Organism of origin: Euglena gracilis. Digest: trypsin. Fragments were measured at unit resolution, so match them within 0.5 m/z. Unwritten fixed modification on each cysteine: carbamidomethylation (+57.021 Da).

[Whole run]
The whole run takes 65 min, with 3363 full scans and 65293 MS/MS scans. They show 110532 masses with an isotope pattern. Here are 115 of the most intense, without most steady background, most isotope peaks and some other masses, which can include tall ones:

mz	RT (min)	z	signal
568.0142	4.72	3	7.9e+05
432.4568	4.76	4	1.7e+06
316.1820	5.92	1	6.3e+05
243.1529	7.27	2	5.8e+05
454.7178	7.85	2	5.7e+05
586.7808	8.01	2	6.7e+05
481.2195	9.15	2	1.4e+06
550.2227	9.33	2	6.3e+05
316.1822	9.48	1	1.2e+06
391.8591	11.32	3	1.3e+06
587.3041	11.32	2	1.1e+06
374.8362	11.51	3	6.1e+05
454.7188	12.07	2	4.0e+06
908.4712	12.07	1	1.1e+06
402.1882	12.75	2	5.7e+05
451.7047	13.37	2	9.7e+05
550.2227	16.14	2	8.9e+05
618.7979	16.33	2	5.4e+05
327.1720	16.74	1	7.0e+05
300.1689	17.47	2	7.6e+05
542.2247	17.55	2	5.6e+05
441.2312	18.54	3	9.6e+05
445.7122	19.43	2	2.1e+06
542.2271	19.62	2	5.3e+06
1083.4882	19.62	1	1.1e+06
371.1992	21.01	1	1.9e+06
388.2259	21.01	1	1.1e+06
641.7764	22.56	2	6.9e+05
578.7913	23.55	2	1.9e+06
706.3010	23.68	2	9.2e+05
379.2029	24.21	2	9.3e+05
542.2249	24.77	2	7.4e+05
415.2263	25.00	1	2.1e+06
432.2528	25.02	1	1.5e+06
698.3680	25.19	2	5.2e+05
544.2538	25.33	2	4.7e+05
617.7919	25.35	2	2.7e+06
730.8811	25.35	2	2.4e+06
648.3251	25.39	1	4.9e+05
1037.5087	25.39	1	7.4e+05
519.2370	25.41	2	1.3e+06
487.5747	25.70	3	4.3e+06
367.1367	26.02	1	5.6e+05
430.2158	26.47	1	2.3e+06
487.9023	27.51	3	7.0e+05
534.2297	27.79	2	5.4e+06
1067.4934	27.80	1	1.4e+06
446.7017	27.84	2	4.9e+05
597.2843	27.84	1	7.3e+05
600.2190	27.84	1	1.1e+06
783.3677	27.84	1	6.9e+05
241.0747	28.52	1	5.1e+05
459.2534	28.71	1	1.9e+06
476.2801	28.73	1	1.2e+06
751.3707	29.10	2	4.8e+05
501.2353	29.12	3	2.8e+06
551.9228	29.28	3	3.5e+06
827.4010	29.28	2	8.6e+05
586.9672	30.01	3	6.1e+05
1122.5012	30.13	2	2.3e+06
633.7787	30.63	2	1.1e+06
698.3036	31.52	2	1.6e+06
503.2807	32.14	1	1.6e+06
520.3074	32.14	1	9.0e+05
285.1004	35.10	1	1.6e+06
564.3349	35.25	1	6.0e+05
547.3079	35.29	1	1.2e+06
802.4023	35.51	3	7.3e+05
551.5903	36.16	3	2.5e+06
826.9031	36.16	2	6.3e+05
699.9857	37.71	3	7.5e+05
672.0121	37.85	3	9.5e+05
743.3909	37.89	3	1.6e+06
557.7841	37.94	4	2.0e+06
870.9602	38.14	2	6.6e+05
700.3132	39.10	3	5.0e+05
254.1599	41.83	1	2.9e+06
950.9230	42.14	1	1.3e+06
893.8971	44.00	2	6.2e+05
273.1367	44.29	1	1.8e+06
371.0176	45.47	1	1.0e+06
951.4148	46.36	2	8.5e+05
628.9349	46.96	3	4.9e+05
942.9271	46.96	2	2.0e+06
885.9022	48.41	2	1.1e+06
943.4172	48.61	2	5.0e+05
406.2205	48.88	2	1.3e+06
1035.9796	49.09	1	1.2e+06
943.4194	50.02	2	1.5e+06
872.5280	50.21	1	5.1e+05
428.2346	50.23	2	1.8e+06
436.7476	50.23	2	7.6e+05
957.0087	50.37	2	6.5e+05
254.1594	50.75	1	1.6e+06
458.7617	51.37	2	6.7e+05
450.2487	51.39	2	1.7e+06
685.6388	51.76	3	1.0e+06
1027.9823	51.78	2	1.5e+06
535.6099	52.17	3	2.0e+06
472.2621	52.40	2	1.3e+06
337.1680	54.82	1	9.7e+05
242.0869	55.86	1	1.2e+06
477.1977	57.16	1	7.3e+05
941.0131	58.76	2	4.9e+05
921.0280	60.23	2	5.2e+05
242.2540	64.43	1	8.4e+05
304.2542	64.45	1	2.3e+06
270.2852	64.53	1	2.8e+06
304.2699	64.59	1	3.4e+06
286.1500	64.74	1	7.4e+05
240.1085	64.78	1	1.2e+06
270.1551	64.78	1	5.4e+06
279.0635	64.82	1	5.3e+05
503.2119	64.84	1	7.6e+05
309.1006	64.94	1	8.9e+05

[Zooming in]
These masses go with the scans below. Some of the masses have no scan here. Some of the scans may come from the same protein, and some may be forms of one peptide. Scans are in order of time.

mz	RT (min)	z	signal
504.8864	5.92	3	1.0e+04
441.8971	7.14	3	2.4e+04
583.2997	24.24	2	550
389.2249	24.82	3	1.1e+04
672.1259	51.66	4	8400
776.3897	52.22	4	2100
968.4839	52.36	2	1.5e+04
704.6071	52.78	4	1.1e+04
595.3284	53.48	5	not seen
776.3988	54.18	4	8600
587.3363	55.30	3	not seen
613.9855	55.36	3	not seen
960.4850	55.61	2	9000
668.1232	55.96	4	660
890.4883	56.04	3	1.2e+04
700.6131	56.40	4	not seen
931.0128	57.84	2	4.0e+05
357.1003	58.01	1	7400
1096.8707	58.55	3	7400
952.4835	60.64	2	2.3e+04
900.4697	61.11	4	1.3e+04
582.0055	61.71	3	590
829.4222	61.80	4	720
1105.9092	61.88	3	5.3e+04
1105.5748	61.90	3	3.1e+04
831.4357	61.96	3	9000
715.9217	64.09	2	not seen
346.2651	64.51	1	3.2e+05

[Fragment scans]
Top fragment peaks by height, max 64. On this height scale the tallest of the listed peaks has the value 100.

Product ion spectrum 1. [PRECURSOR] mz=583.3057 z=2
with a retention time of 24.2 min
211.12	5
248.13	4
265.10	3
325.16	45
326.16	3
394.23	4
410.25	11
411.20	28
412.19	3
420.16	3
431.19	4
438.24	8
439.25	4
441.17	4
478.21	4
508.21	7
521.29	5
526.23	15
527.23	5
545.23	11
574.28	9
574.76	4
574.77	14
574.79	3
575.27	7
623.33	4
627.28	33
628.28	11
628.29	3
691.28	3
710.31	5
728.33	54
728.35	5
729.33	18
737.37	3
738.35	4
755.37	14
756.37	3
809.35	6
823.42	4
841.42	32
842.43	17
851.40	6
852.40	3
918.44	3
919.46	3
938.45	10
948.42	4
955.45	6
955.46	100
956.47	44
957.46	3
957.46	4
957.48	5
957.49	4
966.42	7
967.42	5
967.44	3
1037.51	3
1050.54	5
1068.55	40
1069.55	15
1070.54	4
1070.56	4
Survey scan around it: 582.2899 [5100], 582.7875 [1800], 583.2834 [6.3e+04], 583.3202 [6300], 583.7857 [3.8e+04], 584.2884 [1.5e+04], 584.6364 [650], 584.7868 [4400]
Top candidate: PLNLTTDYTK (0.99)
Source protein: Chloroplast light-harvesting complex I protein Lhca1 (A4QPI5, Euglena gracilis)
Peaks accounted for:
mz,ion
248.13,y2
411.20,y3
526.23,y4
627.28,y5
728.33,y6
841.42,y7
955.46,y8
478.21,y8²⁺
1068.55,y9
211.12,b2
325.16,b3
438.24,b4
755.37,b7
918.44,b8
394.23,y3-NH3
508.21,y4-H2O
710.31,y6-H2O
823.42,y7-H2O
938.45,y8-NH3
1050.54,y9-H2O
420.16,b4-H2O
521.29,b5-H2O
623.33,b6-NH3
737.37,b7-H2O
738.35,b7-NH3
410.25,a4
574.28,prec-H2O²⁺
412.19,y3+i
527.23,y4+i
628.28,y5+i
756.37,b7+i
842.43,y7+i
956.47,y8+i
1069.55,y9+i

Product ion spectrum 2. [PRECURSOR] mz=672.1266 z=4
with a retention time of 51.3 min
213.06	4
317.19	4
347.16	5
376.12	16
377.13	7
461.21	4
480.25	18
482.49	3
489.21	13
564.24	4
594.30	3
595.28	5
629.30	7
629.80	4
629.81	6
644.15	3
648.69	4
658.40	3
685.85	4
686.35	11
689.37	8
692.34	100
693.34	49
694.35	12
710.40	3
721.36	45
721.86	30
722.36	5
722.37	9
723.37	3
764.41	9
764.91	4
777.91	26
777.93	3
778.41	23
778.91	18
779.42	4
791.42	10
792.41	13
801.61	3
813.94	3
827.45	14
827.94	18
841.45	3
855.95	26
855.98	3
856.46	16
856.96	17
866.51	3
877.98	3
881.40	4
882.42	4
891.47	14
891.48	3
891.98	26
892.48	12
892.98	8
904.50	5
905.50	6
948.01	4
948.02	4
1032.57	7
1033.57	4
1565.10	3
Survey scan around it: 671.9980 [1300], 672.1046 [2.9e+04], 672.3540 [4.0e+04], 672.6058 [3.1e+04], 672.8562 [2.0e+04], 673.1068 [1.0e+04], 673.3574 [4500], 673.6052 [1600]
Top candidate: IAEVYHGRLAM[+15.9949]LAIVGALVPDYLGK (0.98)
Source protein: Chloroplast light-harvesting complex I protein Lhca1 (A4QPI5, Euglena gracilis)
Peaks accounted for:
mz,ion
317.19,y3
480.25,y4
595.28,y5
692.34,y6
791.42,y7
904.50,y8
1032.57,y10
629.30,b11²⁺
686.35,b12²⁺
721.36,b13²⁺
777.91,b14²⁺
827.94,b15²⁺
855.95,b16²⁺
891.98,b17²⁺
948.02,b18²⁺
693.34,y6+i
1033.57,y10+i

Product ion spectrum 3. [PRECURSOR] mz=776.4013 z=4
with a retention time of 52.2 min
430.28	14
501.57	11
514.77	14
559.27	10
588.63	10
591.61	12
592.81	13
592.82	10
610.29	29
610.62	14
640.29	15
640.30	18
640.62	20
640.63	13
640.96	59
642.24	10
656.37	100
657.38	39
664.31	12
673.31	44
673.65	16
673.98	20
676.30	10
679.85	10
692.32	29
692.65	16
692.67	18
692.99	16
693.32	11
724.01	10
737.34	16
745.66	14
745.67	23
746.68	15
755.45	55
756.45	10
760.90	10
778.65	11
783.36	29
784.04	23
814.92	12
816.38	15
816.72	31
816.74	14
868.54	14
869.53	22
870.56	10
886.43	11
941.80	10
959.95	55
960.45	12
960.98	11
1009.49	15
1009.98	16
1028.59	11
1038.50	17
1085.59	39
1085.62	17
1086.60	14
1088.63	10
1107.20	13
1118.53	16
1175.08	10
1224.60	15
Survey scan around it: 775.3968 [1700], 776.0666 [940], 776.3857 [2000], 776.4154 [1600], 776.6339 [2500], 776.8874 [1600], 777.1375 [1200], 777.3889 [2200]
Top candidate: MRVAEVFHGRLAMLCM[+15.9949]VGCIVPELLGK (0.40); else M[+15.9949]RVAEVFHGRLAMLCMVGCIVPELLGK (0.30); else MRVAEVFHGRLAM[+15.9949]LCMVGCIVPELLGK (0.20)
The doubt is over which residue is modified.
Source protein: Chloroplast light-harvesting complex I protein Lhca1 (A4QPI5, Euglena gracilis)
Fragments explained for the leading candidate:
mz,ion
430.28,y4
559.27,y5
656.37,y6
755.45,y7
1028.59,y9
1085.59,y10
886.43,b15²⁺
959.95,b16²⁺
673.31,b17³⁺
816.72,b21³⁺
868.54,y8 or y15²⁺
1009.49,b17²⁺ or b9-H2O
1038.50,y18²⁺ or b18²⁺
657.38,y6+i
756.45,y7+i

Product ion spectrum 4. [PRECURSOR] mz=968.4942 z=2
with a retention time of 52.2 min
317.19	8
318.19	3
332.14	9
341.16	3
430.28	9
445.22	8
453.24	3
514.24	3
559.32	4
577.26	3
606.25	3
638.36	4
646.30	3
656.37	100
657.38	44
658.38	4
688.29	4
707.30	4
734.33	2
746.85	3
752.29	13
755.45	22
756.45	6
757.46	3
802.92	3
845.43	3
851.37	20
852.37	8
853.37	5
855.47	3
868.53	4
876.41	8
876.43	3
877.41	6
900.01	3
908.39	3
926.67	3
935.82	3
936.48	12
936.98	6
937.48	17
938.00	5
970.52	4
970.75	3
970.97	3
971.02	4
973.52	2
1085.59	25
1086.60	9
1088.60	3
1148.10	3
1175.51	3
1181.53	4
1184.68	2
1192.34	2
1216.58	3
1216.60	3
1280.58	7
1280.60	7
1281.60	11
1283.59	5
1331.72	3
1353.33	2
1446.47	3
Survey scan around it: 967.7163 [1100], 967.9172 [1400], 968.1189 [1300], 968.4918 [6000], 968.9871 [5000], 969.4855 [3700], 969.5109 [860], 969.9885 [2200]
Top candidate: LAM[+15.9949]LCM[+15.9949]VGCIVPELLGK (0.99)
Source protein: Chloroplast light-harvesting complex I protein Lhca1 (A4QPI5, Euglena gracilis)
Peaks accounted for:
mz,ion
317.19,y3
430.28,y4
559.32,y5
656.37,y6
755.45,y7
868.53,y8
1085.59,y10
1184.68,y11
1331.72,y12
802.92,y14²⁺
876.41,y15²⁺
332.14,b3
445.22,b4
752.29,b6
851.37,b7
908.39,b8
1181.53,b10
1280.58,b11
638.36,y6-H2O
734.33,b6-H2O
577.26,a5
657.38,y6+i
756.45,y7+i
852.37,b7+i
1086.60,y10+i

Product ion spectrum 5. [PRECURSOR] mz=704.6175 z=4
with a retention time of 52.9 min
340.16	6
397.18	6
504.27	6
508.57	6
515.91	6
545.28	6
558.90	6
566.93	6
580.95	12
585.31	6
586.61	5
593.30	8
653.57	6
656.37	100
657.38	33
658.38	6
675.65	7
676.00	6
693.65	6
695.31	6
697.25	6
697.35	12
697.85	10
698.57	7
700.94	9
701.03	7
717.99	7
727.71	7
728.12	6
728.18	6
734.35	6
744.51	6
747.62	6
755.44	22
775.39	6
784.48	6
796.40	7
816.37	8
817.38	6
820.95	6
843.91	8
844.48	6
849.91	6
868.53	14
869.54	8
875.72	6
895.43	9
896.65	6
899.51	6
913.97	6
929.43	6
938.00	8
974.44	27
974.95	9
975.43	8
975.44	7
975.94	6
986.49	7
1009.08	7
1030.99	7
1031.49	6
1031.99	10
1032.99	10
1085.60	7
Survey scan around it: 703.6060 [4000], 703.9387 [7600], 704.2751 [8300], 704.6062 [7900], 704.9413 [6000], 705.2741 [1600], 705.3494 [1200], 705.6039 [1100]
Compared with scan 4, the neutral mass is about 879.47 Da heavier. The peaks in common include scan 4's y6, y7 and y10.
Top candidate: VAEVFHGRLAM[+15.9949]LCMVGCIVPELLGK (0.65); else VAEVFHGRLAMLCM[+15.9949]VGCIVPELLGK (0.25)
The doubt is over which residue is modified.
Source protein: Chloroplast light-harvesting complex I protein Lhca1 (A4QPI5, Euglena gracilis)
Fragments explained for the leading candidate:
mz,ion
656.37,y6
755.44,y7
1085.60,y10
816.37,b14²⁺
974.44,b17²⁺
1030.99,b18²⁺
868.53,y8 or y15²⁺
895.43,y16-NH3²⁺ or y16-H2O²⁺
657.38,y6+i

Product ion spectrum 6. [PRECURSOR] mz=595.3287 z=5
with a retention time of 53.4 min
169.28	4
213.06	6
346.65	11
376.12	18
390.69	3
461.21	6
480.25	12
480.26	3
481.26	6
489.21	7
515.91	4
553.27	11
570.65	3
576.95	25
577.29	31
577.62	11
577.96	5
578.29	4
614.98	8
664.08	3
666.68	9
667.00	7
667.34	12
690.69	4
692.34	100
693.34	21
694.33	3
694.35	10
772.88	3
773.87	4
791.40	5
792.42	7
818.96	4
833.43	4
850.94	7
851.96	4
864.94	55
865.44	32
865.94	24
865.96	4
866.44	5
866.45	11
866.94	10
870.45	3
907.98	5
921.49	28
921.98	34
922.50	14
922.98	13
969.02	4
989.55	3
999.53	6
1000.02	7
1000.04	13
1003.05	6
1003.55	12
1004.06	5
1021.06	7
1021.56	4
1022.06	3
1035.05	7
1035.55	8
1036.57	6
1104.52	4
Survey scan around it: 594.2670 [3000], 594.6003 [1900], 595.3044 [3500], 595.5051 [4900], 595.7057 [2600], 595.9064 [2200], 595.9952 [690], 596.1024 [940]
Against scan 2, this peptide measures about 287.13 Da heavier. Recurring here: that scan's y4, y6 and y7. Shifted by that mass, divided by the ion's charge: that scan's b11²⁺ to 772.88 (b13²⁺ here), b13²⁺ to 864.94 (b15²⁺ here), b17²⁺ to 1035.55 (b19²⁺ here).
Top candidate: MRIAEVYHGRLAM[+15.9949]LAIVGALVPDYLGK (0.55); else M[+15.9949]RIAEVYHGRLAMLAIVGALVPDYLGK (0.35)
The doubt is over which residue is modified.
Source protein: Chloroplast light-harvesting complex I protein Lhca1 (A4QPI5, Euglena gracilis)
Fragments explained for the leading candidate:
mz,ion
480.25,y4
692.34,y6
346.65,y6²⁺
791.40,y7
772.88,b13²⁺
864.94,b15²⁺
921.98,b16²⁺
1000.04,b18²⁺
666.68,b18³⁺
1035.55,b19²⁺
577.29,b15³⁺ or y5-H2O
693.34,y6+i

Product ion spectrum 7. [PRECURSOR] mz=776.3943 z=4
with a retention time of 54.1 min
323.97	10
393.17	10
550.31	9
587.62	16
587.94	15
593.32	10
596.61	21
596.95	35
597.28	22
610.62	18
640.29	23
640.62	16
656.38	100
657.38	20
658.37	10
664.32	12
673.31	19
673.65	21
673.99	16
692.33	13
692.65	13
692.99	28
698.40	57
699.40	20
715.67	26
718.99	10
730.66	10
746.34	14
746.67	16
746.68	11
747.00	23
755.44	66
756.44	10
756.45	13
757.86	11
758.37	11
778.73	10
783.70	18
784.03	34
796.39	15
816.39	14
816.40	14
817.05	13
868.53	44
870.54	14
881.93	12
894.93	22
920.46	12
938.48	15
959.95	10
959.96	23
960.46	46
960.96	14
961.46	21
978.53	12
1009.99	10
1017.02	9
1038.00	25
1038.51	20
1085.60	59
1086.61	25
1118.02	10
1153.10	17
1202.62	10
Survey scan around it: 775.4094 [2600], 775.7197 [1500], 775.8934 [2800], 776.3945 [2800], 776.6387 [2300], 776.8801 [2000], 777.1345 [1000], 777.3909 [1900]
Top candidate: MRVAEVFHGRLAM[+15.9949]LCMVGCIVPELLGK (0.45); else M[+15.9949]RVAEVFHGRLAMLCMVGCIVPELLGK (0.40)
The doubt is over which residue is modified.
Source protein: Chloroplast light-harvesting complex I protein Lhca1 (A4QPI5, Euglena gracilis)
Fragments explained for the leading candidate:
mz,ion
656.38,y6
755.44,y7
1085.60,y10
757.86,b13²⁺
596.95,b15³⁺
959.96,b16²⁺
1038.00,b18²⁺
1118.02,b19²⁺
816.39,b7-NH3 or b21³⁺
868.53,y8 or y15²⁺
894.93,b15²⁺ or y16-H2O²⁺
657.38,y6+i
756.44,y7+i
1086.61,y10+i

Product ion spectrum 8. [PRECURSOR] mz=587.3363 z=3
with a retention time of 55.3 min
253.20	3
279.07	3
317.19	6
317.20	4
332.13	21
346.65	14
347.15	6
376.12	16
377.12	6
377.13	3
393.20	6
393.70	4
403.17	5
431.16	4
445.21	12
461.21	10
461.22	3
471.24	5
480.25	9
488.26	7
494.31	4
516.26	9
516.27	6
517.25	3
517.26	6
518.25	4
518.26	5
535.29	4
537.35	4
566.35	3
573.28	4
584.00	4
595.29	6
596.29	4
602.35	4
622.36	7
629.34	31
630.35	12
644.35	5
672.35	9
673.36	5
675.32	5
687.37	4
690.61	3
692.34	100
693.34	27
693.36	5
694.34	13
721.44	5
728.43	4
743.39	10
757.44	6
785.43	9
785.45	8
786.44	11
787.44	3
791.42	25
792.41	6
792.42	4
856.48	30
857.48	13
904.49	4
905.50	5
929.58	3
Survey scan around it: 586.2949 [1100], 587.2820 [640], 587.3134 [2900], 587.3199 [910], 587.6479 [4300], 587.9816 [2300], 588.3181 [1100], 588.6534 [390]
Against scan 2, the neutral mass is about 925.49 Da lighter. Recurring here: scan 2's y3, y4, y5, y6, y7 and y8. Shifted by that mass, divided by the ion's charge: that scan's b16²⁺ to 393.20 (b8²⁺ here).
Top candidate: LAM[+15.9949]LAIVGALVPDYLGK (0.99)
Source protein: Chloroplast light-harvesting complex I protein Lhca1 (A4QPI5, Euglena gracilis)
Peaks accounted for:
mz,ion
317.19,y3
480.25,y4
595.29,y5
692.34,y6
346.65,y6²⁺
791.42,y7
904.49,y8
566.35,y11²⁺
332.13,b3
445.21,b4
516.26,b5
629.34,b6
728.43,b7
785.43,b8
393.20,b8²⁺
856.48,b9
675.32,y6-NH3
630.35,b6+i
693.34,y6+i
792.41,y7+i
857.48,b9+i

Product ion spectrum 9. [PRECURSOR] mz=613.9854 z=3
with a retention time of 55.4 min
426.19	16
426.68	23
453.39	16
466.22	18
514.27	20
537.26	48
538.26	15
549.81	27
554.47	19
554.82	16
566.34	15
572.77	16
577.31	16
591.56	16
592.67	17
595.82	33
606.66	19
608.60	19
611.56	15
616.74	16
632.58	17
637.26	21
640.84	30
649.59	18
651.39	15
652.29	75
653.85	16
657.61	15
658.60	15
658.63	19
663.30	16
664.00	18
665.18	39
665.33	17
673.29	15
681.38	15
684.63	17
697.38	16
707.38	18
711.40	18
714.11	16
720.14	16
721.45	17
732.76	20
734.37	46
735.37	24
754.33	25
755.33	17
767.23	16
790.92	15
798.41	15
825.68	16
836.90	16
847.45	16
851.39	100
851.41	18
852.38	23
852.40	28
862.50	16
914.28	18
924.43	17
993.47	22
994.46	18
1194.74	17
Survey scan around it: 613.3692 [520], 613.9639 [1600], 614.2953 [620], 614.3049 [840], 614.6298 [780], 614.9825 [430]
Top candidate: LGFITMAIAAPTEYWR (0.90)
Source protein: Chloroplast light-harvesting complex I protein Lhca1 (A4QPI5, Euglena gracilis)
Peaks accounted for:
mz,ion
754.33,y5
851.39,y6
993.47,y8
663.30,b6
734.37,b7
847.45,b8
514.27,b5-H2O
735.37,b7+i

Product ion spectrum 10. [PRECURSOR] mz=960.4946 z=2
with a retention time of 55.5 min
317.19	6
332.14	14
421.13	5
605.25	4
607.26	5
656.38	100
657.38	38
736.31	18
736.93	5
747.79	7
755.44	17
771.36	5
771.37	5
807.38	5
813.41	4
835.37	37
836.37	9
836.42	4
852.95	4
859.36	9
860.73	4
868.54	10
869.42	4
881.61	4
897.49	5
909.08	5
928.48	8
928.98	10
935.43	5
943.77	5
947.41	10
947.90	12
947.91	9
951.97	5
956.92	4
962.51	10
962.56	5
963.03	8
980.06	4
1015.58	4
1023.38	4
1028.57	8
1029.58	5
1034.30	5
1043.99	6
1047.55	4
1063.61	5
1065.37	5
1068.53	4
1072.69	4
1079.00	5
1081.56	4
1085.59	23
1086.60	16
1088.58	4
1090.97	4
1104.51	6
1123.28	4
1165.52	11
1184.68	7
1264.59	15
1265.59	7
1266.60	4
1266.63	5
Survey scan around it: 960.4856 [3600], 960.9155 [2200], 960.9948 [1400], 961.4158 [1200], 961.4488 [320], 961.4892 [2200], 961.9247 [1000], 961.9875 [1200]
Against scan 4, the neutral mass is about 16.00 Da lighter. Recurring here: scan 4's b3, y3, y6, y7, y8, y10 and y11. Shifted by that mass: scan 4's b6 to 736.31, b7 to 835.37, b10 to 1165.52, b11 to 1264.59.
Top candidate: LAM[+15.9949]LCMVGCIVPELLGK (0.90); else LAMLCM[+15.9949]VGCIVPELLGK (0.05)
The doubt is over which residue is modified.
Source protein: Chloroplast light-harvesting complex I protein Lhca1 (A4QPI5, Euglena gracilis)
Fragments explained for the leading candidate:
mz,ion
317.19,y3
656.38,y6
755.44,y7
868.54,y8
1028.57,y9
1085.59,y10
1184.68,y11
332.14,b3
605.25,b5
736.31,b6
835.37,b7
1165.52,b10
1264.59,b11
1068.53,y10-NH3
807.38,a7
657.38,y6+i
836.37,b7+i
869.42,y8+i
1029.58,y9+i
1086.60,y10+i
1265.59,b11+i

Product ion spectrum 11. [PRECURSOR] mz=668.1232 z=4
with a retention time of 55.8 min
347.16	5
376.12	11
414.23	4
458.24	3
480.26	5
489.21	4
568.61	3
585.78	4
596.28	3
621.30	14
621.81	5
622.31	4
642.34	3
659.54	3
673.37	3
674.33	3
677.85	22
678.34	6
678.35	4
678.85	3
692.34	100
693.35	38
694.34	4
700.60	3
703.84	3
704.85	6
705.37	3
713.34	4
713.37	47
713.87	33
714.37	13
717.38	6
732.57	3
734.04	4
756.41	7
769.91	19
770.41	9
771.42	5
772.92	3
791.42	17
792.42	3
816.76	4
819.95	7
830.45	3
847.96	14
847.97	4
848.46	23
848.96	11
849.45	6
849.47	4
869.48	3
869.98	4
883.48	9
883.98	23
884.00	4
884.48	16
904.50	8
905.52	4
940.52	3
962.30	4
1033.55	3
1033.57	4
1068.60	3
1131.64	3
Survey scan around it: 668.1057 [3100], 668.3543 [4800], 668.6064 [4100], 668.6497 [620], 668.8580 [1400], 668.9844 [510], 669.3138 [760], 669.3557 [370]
Compared with scan 2, this peptide measures about 16.01 Da lighter. Shared peaks include scan 2's y4, y6, y7 and y8. Shifted by that mass, divided by the ion's charge: scan 2's b11²⁺ to 621.30, b12²⁺ to 677.85, b14²⁺ to 769.91, b17²⁺ to 883.98.
Top candidate: IAEVYHGRLAMLAIVGALVPDYLGK (0.90)
Source protein: Chloroplast light-harvesting complex I protein Lhca1 (A4QPI5, Euglena gracilis)
Peaks accounted for:
mz,ion
480.26,y4
692.34,y6
791.42,y7
904.50,y8
1131.64,y11
770.41,b7
621.30,b11²⁺
677.85,b12²⁺
713.87,b13²⁺
769.91,b14²⁺
848.46,b16²⁺
883.98,b17²⁺
674.33,y6-H2O
693.35,y6+i
792.42,y7+i
905.52,y8+i

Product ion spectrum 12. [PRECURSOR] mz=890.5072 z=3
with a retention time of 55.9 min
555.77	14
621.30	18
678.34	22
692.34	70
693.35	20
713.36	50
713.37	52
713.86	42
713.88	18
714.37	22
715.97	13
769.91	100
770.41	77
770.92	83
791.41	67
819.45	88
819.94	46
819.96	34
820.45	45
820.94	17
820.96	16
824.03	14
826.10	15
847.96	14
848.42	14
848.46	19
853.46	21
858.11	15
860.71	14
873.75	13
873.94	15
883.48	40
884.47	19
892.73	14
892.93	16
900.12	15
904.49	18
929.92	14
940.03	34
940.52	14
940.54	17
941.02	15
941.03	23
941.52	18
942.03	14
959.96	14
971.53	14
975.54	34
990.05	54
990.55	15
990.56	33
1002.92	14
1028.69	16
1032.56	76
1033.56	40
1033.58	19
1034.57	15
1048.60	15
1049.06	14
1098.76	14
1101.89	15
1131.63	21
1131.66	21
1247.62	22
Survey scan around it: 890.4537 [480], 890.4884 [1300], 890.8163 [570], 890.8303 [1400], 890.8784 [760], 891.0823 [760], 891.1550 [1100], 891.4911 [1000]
Same neutral mass as scan 11, in a different charge state and at about the same time. Recurring here: that scan's b12²⁺, b13²⁺, b14²⁺, b16²⁺, y6, y7, y8 and y11.
Top candidate: IAEVYHGRLAMLAIVGALVPDYLGK (0.90)
Source protein: Chloroplast light-harvesting complex I protein Lhca1 (A4QPI5, Euglena gracilis)
Peaks accounted for:
mz,ion
692.34,y6
791.41,y7
904.49,y8
975.54,y9
1032.56,y10
1131.66,y11
770.41,b7
555.77,b10²⁺
678.34,b12²⁺
713.86,b13²⁺
769.91,b14²⁺
819.45,b15²⁺
848.46,b16²⁺
883.48,b17²⁺
940.03,b18²⁺
990.05,b19²⁺
693.35,y6+i
1033.56,y10+i

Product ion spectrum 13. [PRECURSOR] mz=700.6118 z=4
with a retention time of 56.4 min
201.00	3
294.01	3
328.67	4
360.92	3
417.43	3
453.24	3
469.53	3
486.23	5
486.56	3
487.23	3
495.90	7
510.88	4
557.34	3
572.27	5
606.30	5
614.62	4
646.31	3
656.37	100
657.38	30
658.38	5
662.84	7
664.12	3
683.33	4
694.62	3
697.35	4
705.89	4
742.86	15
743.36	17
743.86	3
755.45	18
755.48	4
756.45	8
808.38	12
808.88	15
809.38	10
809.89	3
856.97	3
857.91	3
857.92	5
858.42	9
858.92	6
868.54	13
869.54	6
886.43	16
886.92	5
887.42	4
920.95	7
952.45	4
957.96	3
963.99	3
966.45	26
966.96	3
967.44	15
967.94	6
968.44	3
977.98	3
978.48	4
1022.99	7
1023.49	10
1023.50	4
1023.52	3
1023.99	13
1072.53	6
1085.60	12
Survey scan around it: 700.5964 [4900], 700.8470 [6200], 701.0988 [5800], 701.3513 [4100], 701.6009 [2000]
Against scan 4, the neutral mass is about 863.44 Da heavier. The peaks in common include scan 4's y6, y7, y8 and y10.
Top candidate: VAEVFHGRLAMLCMVGCIVPELLGK (0.99)
Source protein: Chloroplast light-harvesting complex I protein Lhca1 (A4QPI5, Euglena gracilis)
Peaks accounted for:
mz,ion
656.37,y6
755.45,y7
868.54,y8
1085.60,y10
952.45,y17²⁺
683.33,b6
662.84,b12²⁺
743.36,b13²⁺
808.88,b14²⁺
858.42,b15²⁺
886.43,b16²⁺
966.45,b17²⁺
1023.49,b18²⁺
1072.53,b19²⁺
657.38,y6+i
869.54,y8+i

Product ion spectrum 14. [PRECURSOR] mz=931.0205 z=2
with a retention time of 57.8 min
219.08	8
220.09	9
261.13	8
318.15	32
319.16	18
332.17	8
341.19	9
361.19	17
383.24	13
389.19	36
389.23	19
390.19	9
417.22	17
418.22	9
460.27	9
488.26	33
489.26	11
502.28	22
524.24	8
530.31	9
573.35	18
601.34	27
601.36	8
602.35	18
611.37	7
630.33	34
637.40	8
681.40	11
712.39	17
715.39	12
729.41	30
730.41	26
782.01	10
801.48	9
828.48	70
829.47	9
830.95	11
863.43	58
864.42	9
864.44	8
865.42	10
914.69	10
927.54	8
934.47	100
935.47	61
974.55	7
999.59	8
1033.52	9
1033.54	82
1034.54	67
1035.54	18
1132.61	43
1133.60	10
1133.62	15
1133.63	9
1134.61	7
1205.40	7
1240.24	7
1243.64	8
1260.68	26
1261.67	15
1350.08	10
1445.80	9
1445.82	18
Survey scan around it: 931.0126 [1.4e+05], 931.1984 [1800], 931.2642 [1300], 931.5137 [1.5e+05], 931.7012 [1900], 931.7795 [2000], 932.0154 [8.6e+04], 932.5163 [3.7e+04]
Top candidate: FAVVALQVVAPLEYWR (0.99)
Source protein: Chloroplast light-harvesting complex I protein Lhca1 (A4QPI5, Euglena gracilis)
Peaks accounted for:
mz,ion
361.19,y2
524.24,y3
863.43,y6
934.47,y7
1033.54,y8
1132.61,y9
1260.68,y10
219.08,b2
318.15,b3
417.22,b4
488.26,b5
601.34,b6
729.41,b7
828.48,b8
927.54,b9
1243.64,y10-NH3
712.39,b7-NH3
389.19,a4
460.27,a5
573.35,a6
489.26,b5+i
829.47,b8+i
864.42,y6+i
935.47,y7+i
1034.54,y8+i
1133.60,y9+i
1261.67,y10+i

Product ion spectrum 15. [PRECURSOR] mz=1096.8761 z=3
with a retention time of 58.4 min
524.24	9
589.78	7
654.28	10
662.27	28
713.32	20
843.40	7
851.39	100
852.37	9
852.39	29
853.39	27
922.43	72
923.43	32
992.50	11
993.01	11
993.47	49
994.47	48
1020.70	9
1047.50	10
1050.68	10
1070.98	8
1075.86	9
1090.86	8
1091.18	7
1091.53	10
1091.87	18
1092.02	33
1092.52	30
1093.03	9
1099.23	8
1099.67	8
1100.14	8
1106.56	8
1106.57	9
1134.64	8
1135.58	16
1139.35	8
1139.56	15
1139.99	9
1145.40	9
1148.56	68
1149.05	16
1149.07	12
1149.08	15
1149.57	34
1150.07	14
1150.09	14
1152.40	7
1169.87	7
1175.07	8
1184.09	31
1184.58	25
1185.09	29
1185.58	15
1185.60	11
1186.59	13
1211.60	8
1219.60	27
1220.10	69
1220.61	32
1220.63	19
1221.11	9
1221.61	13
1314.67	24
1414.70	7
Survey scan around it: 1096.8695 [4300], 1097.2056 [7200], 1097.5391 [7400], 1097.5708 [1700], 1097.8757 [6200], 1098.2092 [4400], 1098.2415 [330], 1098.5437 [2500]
Top candidate: GAWFEAGDSVDGLKLGFITM[+15.9949]AIAAPTEYWR (0.90)
Source protein: Chloroplast light-harvesting complex I protein Lhca1 (A4QPI5, Euglena gracilis)
Peaks accounted for:
mz,ion
524.24,y3
851.39,y6
922.43,y7
993.47,y8
1106.57,y9
589.78,y10²⁺
843.40,y14²⁺
993.01,y17²⁺
662.27,b6
1092.02,b21²⁺
1148.56,b22²⁺
1184.09,b23²⁺
1220.10,b24²⁺
1047.50,b20-H2O²⁺
1139.56,b22-H2O²⁺
1175.07,b23-H2O²⁺
1135.58,y20²⁺ or b11
1090.86,prec-H2O³⁺
852.37,y6+i
923.43,y7+i

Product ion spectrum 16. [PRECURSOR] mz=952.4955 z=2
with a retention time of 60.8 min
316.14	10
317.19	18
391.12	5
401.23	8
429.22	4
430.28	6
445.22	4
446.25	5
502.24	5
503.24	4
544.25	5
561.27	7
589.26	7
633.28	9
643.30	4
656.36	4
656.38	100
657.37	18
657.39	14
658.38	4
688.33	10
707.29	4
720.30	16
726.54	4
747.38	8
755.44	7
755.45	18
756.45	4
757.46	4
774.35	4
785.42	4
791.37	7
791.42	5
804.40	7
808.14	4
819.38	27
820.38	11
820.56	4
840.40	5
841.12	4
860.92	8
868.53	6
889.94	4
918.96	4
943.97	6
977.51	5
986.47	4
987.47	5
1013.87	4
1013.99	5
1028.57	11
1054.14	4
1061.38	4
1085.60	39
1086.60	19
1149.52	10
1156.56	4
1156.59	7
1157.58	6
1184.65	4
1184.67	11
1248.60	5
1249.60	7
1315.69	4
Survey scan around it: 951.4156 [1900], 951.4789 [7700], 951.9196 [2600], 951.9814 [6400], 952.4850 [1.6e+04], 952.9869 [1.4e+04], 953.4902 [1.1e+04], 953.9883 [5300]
Compared with scan 10, this peptide measures about 16.00 Da lighter. Recurring here: that scan's y3, y6, y7, y8, y9, y10 and y11. Shifted by that mass: that scan's b3 to 316.14, b5 to 589.26, b6 to 720.30, b7 to 819.38, b10 to 1149.52.
Top candidate: LAMLCMVGCIVPELLGK (0.99)
Source protein: Chloroplast light-harvesting complex I protein Lhca1 (A4QPI5, Euglena gracilis)
Peaks accounted for:
mz,ion
317.19,y3
430.28,y4
656.38,y6
755.45,y7
868.53,y8
1028.57,y9
1085.60,y10
1184.67,y11
1315.69,y12
860.92,y15²⁺
316.14,b3
429.22,b4
589.26,b5
720.30,b6
819.38,b7
1149.52,b10
1248.60,b11
401.23,a4
561.27,a5
791.37,a7
657.37,y6+i
756.45,y7+i
820.38,b7+i
1086.60,y10+i

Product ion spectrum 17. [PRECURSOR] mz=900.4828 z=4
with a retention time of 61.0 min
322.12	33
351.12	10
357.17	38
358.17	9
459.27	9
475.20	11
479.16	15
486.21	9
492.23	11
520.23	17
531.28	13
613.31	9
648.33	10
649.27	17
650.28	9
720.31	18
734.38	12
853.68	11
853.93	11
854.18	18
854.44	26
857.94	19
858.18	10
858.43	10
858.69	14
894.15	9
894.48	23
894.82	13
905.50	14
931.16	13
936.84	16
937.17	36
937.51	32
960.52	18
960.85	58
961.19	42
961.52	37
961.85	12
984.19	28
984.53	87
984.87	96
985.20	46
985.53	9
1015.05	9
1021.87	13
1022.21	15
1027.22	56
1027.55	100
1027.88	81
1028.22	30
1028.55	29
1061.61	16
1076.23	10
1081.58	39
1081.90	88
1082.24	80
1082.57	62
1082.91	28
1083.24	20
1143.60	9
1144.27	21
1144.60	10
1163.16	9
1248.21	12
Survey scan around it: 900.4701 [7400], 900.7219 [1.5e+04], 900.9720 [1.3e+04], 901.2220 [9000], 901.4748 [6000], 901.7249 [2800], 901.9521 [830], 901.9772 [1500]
Top candidate: GIWYEAAQNAGIGLKEVAIFTAAYGVFEVARGVK (0.90)
Source protein: Chloroplast light-harvesting complex I protein Lhca1 (A4QPI5, Euglena gracilis)
Peaks accounted for:
mz,ion
459.27,y4
905.50,y8
1061.61,y10
531.28,y10²⁺
648.33,y12²⁺
734.38,y14²⁺
1163.16,y22²⁺
1248.21,y24²⁺
894.48,y26³⁺
960.85,y28³⁺
1027.55,y30³⁺
1081.90,y31³⁺
357.17,b3
520.23,b4
649.27,b5
720.31,b6
936.84,b18²⁺ or y27³⁺
984.19,b19-H2O²⁺ or y29³⁺
358.17,b3+i
650.28,b5+i

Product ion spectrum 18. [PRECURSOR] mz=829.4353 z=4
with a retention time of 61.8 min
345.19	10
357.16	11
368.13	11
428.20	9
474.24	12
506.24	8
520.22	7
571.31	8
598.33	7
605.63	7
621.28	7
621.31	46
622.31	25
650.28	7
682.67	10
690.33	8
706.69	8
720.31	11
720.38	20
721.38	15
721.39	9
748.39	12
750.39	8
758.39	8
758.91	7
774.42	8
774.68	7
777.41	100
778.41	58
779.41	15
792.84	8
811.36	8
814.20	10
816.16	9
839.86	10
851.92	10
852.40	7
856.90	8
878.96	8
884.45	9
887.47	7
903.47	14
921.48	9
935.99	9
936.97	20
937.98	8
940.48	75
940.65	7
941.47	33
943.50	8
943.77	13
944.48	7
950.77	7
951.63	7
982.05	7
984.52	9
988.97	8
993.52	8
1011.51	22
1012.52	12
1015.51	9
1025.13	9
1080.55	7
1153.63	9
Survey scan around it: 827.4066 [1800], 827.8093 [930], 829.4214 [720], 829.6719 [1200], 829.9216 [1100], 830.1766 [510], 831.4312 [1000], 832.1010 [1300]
Against scan 17, the neutral mass is about 284.19 Da lighter. Shared peaks include that scan's b3 and b4. Moved by the same mass, divided by the ion's charge: scan 17's y8 to 621.31 (y5 here), y10 to 777.41 (y7 here), y12²⁺ to 506.24 (y9²⁺ here).
Top candidate: GIWYEAAQNAGIGLKEVAIFTAAYGVFEVAR (0.99)
Source protein: Chloroplast light-harvesting complex I protein Lhca1 (A4QPI5, Euglena gracilis)
Peaks accounted for:
mz,ion
345.19,y3
474.24,y4
621.31,y5
720.38,y6
777.41,y7
940.48,y8
1011.51,y9
506.24,y9²⁺
935.99,y17²⁺
357.16,b3
520.22,b4
851.92,b16²⁺
936.97,b18²⁺
1015.51,b9-H2O
993.52,y9-H2O or b19²⁺
622.31,y5+i
778.41,y7+i
1012.52,y9+i

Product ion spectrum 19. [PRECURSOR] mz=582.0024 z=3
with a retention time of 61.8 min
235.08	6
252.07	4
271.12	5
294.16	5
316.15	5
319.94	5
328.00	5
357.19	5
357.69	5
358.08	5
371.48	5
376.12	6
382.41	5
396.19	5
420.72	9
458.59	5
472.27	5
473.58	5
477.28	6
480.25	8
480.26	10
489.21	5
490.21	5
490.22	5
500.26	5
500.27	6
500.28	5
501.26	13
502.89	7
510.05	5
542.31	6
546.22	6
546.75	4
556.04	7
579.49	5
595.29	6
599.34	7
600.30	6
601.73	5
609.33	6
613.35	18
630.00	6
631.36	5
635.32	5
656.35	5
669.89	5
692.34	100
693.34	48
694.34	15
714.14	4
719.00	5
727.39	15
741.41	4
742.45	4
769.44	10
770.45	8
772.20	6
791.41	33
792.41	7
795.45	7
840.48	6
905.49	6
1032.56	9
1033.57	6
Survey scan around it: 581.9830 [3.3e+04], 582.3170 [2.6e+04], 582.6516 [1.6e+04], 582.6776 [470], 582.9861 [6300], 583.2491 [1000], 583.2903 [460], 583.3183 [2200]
Relative to scan 8, the neutral mass is about 16.00 Da lighter. Recurring here: scan 8's y4, y6 and y7. Moved by the same mass: scan 8's b3 to 316.15, b5 to 500.27, b6 to 613.35, b8 to 769.44, b9 to 840.48.
Top candidate: LAMLAIVGALVPDYLGK (0.99)
Source protein: Chloroplast light-harvesting complex I protein Lhca1 (A4QPI5, Euglena gracilis)
Peaks accounted for:
mz,ion
480.26,y4
692.34,y6
791.41,y7
1032.56,y10
316.15,b3
500.27,b5
613.35,b6
769.44,b8
840.48,b9
420.72,b9²⁺
477.28,b10²⁺
693.34,y6+i
792.41,y7+i
1033.57,y10+i

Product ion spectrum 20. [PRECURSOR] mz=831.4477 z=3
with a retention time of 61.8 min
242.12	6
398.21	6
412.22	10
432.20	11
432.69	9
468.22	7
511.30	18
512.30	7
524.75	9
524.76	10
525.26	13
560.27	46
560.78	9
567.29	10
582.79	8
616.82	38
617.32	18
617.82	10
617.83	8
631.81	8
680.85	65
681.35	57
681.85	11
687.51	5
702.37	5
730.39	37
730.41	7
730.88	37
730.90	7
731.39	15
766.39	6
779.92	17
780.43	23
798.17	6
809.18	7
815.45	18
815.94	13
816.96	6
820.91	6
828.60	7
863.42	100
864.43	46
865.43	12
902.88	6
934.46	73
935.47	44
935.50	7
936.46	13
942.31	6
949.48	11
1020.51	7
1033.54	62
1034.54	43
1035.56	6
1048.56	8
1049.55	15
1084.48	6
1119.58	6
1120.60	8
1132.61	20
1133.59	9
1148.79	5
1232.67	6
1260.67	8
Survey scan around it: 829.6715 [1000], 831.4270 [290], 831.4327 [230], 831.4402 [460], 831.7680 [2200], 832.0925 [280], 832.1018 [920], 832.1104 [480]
Relative to scan 14, this peptide measures about 631.29 Da heavier. Recurring here: that scan's y6, y7, y8, y9 and y10. Shifted by that mass: scan 14's b3 to 949.48 (b8 here), b4 to 1048.56 (b9 here), b5 to 1119.58 (b10 here), b6 to 1232.67 (b11 here).
Top candidate: VDFNRFAVVALQVVAPLEYWR (0.99)
Source protein: Chloroplast light-harvesting complex I protein Lhca1 (A4QPI5, Euglena gracilis)
Peaks accounted for:
mz,ion
766.39,y5
863.42,y6
432.20,y6²⁺
934.46,y7
1033.54,y8
1132.61,y9
1260.67,y10
687.51,y11²⁺
949.48,b8
1048.56,b9
525.26,b9²⁺
1119.58,b10
560.27,b10²⁺
1232.67,b11
616.82,b11²⁺
680.85,b12²⁺
730.39,b13²⁺
780.43,b14²⁺
815.45,b15²⁺
1020.51,a9
864.43,y6+i
935.47,y7+i
1034.54,y8+i
1133.59,y9+i

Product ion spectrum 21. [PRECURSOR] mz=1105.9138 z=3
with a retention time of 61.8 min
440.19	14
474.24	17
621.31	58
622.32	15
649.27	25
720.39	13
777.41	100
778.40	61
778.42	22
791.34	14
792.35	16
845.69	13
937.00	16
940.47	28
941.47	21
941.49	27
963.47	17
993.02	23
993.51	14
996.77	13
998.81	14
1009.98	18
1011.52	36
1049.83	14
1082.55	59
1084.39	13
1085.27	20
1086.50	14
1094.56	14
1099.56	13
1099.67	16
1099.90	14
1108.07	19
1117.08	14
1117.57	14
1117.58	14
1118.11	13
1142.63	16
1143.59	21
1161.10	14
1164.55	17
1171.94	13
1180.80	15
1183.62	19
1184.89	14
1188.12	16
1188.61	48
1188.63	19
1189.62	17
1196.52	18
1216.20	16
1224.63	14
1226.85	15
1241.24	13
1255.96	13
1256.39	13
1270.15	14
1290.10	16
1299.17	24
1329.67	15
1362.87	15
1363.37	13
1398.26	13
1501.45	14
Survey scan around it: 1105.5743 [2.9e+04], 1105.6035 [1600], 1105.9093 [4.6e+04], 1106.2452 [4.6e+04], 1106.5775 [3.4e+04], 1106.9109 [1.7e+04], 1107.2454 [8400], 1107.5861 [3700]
Top candidate: GIWYEAAQNAGIGLKEVAIFTAAYGVFEVAR as its M+1 isotope (0.55); else GIWYEAAQ[+0.9840]NAGIGLKEVAIFTAAYGVFEVAR (0.15); else GIWYEAAQN[+0.9840]AGIGLKEVAIFTAAYGVFEVAR (0.05)
Source protein: Chloroplast light-harvesting complex I protein Lhca1 (A4QPI5, Euglena gracilis), if the peptide is right
Fragments explained for the leading candidate:
mz,ion
474.24,y4
621.31,y5
720.39,y6
777.41,y7
940.47,y8
1011.52,y9
1082.55,y10
1183.62,y11
1398.26,y27²⁺
649.27,b5
791.34,b7
1117.08,b21²⁺
1188.61,b23²⁺
1270.15,b24²⁺
1108.07,b21-H2O²⁺
993.02,b19²⁺ or y18²⁺
1143.59,b22-H2O²⁺ or b11-H2O
1099.67,prec-H2O³⁺
622.32,y5+i
778.40,y7+i
941.47,y8+i

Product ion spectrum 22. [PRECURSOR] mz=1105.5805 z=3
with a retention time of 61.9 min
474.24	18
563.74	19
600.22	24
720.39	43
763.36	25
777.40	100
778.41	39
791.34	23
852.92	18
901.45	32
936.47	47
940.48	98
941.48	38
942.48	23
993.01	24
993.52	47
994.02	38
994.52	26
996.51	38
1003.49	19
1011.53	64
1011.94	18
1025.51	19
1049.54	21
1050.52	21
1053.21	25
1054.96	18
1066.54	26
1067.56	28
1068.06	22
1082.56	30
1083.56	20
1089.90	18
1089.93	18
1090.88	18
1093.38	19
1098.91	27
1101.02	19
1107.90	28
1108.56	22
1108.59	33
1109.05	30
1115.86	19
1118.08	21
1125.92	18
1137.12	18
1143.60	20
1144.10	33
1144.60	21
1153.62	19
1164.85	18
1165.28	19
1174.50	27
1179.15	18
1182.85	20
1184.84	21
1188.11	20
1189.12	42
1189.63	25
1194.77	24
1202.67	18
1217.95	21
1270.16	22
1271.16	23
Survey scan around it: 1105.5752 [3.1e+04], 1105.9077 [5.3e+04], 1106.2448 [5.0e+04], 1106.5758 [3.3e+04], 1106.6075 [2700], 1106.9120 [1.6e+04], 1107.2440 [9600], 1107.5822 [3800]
Same neutral mass as scan 18, in a different charge state and at about the same time. The peaks in common include scan 18's y4, y6, y7, y8 and y9.
Top candidate: GIWYEAAQNAGIGLKEVAIFTAAYGVFEVAR (0.90)
Source protein: Chloroplast light-harvesting complex I protein Lhca1 (A4QPI5, Euglena gracilis)
Peaks accounted for:
mz,ion
474.24,y4
720.39,y6
777.40,y7
940.48,y8
1011.53,y9
1082.56,y10
791.34,b7
1066.54,b20²⁺
1188.11,b23²⁺
1179.15,b23-H2O²⁺
763.36,a7
901.45,b17²⁺ or b8-H2O
936.47,b18²⁺ or y17²⁺
993.01,b19²⁺ or y18²⁺
1143.60,b22-H2O²⁺ or b11-H2O
778.41,y7+i
941.48,y8+i
1083.56,y10+i

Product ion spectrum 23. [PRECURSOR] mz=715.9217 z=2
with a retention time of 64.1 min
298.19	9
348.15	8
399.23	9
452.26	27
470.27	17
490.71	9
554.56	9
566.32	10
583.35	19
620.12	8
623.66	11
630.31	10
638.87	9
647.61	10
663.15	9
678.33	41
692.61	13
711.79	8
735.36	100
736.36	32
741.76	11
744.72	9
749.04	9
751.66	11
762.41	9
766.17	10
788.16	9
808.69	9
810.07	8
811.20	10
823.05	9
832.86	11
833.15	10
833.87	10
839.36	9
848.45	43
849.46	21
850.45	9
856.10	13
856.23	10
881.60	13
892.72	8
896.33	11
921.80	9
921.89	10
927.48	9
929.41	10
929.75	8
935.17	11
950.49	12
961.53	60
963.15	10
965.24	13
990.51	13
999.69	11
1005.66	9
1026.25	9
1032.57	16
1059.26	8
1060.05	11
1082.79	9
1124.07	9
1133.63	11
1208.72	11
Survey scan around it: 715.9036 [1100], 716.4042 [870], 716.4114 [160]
Top candidate: LALTALLGFEVQR (0.99)
Source protein: Chloroplast light-harvesting complex I protein Lhca1 (A4QPI5, Euglena gracilis)
Peaks accounted for:
mz,ion
678.33,y5
735.36,y6
848.45,y7
961.53,y8
1032.57,y9
1133.63,y10
298.19,b3
399.23,b4
470.27,b5
583.35,b6
452.26,b5-H2O
736.36,y6+i
849.46,y7+i

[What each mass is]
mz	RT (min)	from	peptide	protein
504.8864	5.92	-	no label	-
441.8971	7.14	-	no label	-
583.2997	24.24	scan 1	PLNLTTDYTK	Chloroplast light-harvesting complex I protein Lhca1 (A4QPI5)
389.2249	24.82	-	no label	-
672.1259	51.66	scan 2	IAEVYHGRLAM[+15.9949]LAIVGALVPDYLGK	Chloroplast light-harvesting complex I protein Lhca1 (A4QPI5)
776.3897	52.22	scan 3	MRVAEVFHGRLAMLCM[+15.9949]VGCIVPELLGK (site uncertain)	Chloroplast light-harvesting complex I protein Lhca1 (A4QPI5)
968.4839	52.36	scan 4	LAM[+15.9949]LCM[+15.9949]VGCIVPELLGK	Chloroplast light-harvesting complex I protein Lhca1 (A4QPI5)
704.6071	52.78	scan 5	VAEVFHGRLAM[+15.9949]LCMVGCIVPELLGK (site uncertain)	Chloroplast light-harvesting complex I protein Lhca1 (A4QPI5)
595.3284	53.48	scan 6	MRIAEVYHGRLAM[+15.9949]LAIVGALVPDYLGK (site uncertain)	Chloroplast light-harvesting complex I protein Lhca1 (A4QPI5)
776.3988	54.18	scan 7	MRVAEVFHGRLAM[+15.9949]LCMVGCIVPELLGK (site uncertain)	Chloroplast light-harvesting complex I protein Lhca1 (A4QPI5)
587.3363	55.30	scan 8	LAM[+15.9949]LAIVGALVPDYLGK	Chloroplast light-harvesting complex I protein Lhca1 (A4QPI5)
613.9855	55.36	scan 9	LGFITMAIAAPTEYWR	Chloroplast light-harvesting complex I protein Lhca1 (A4QPI5)
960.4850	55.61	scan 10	LAM[+15.9949]LCMVGCIVPELLGK (site uncertain)	Chloroplast light-harvesting complex I protein Lhca1 (A4QPI5)
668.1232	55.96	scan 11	IAEVYHGRLAMLAIVGALVPDYLGK	Chloroplast light-harvesting complex I protein Lhca1 (A4QPI5)
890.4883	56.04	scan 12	IAEVYHGRLAMLAIVGALVPDYLGK	Chloroplast light-harvesting complex I protein Lhca1 (A4QPI5)
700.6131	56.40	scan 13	VAEVFHGRLAMLCMVGCIVPELLGK	Chloroplast light-harvesting complex I protein Lhca1 (A4QPI5)
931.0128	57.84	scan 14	FAVVALQVVAPLEYWR	Chloroplast light-harvesting complex I protein Lhca1 (A4QPI5)
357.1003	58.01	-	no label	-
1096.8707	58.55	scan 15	GAWFEAGDSVDGLKLGFITM[+15.9949]AIAAPTEYWR	Chloroplast light-harvesting complex I protein Lhca1 (A4QPI5)
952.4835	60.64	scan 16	LAMLCMVGCIVPELLGK	Chloroplast light-harvesting complex I protein Lhca1 (A4QPI5)
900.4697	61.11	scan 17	GIWYEAAQNAGIGLKEVAIFTAAYGVFEVARGVK	Chloroplast light-harvesting complex I protein Lhca1 (A4QPI5)
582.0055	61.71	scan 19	LAMLAIVGALVPDYLGK	Chloroplast light-harvesting complex I protein Lhca1 (A4QPI5)
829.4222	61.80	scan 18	GIWYEAAQNAGIGLKEVAIFTAAYGVFEVAR	Chloroplast light-harvesting complex I protein Lhca1 (A4QPI5)
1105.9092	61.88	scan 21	GIWYEAAQNAGIGLKEVAIFTAAYGVFEVAR as its M+1 isotope (uncertain)	Chloroplast light-harvesting complex I protein Lhca1 (A4QPI5), if the peptide is right
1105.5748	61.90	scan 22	GIWYEAAQNAGIGLKEVAIFTAAYGVFEVAR	Chloroplast light-harvesting complex I protein Lhca1 (A4QPI5)
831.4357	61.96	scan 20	VDFNRFAVVALQVVAPLEYWR	Chloroplast light-harvesting complex I protein Lhca1 (A4QPI5)
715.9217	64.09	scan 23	LALTALLGFEVQR	Chloroplast light-harvesting complex I protein Lhca1 (A4QPI5)
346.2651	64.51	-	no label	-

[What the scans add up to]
- Scans 1, 2, 3, 4, 5, 6, 7, 8, 9, 10, 11, 12, 13, 14, 15, 16, 17, 18, 19, 20, 22 and 23: 14 peptides of Chloroplast light-harvesting complex I protein Lhca1 (A4QPI5, Euglena gracilis). These scans cover residues 387-447, 461-470, 479-491, 572-628 and 792-812 of its 1081 residues. Scan 21 may belong here too.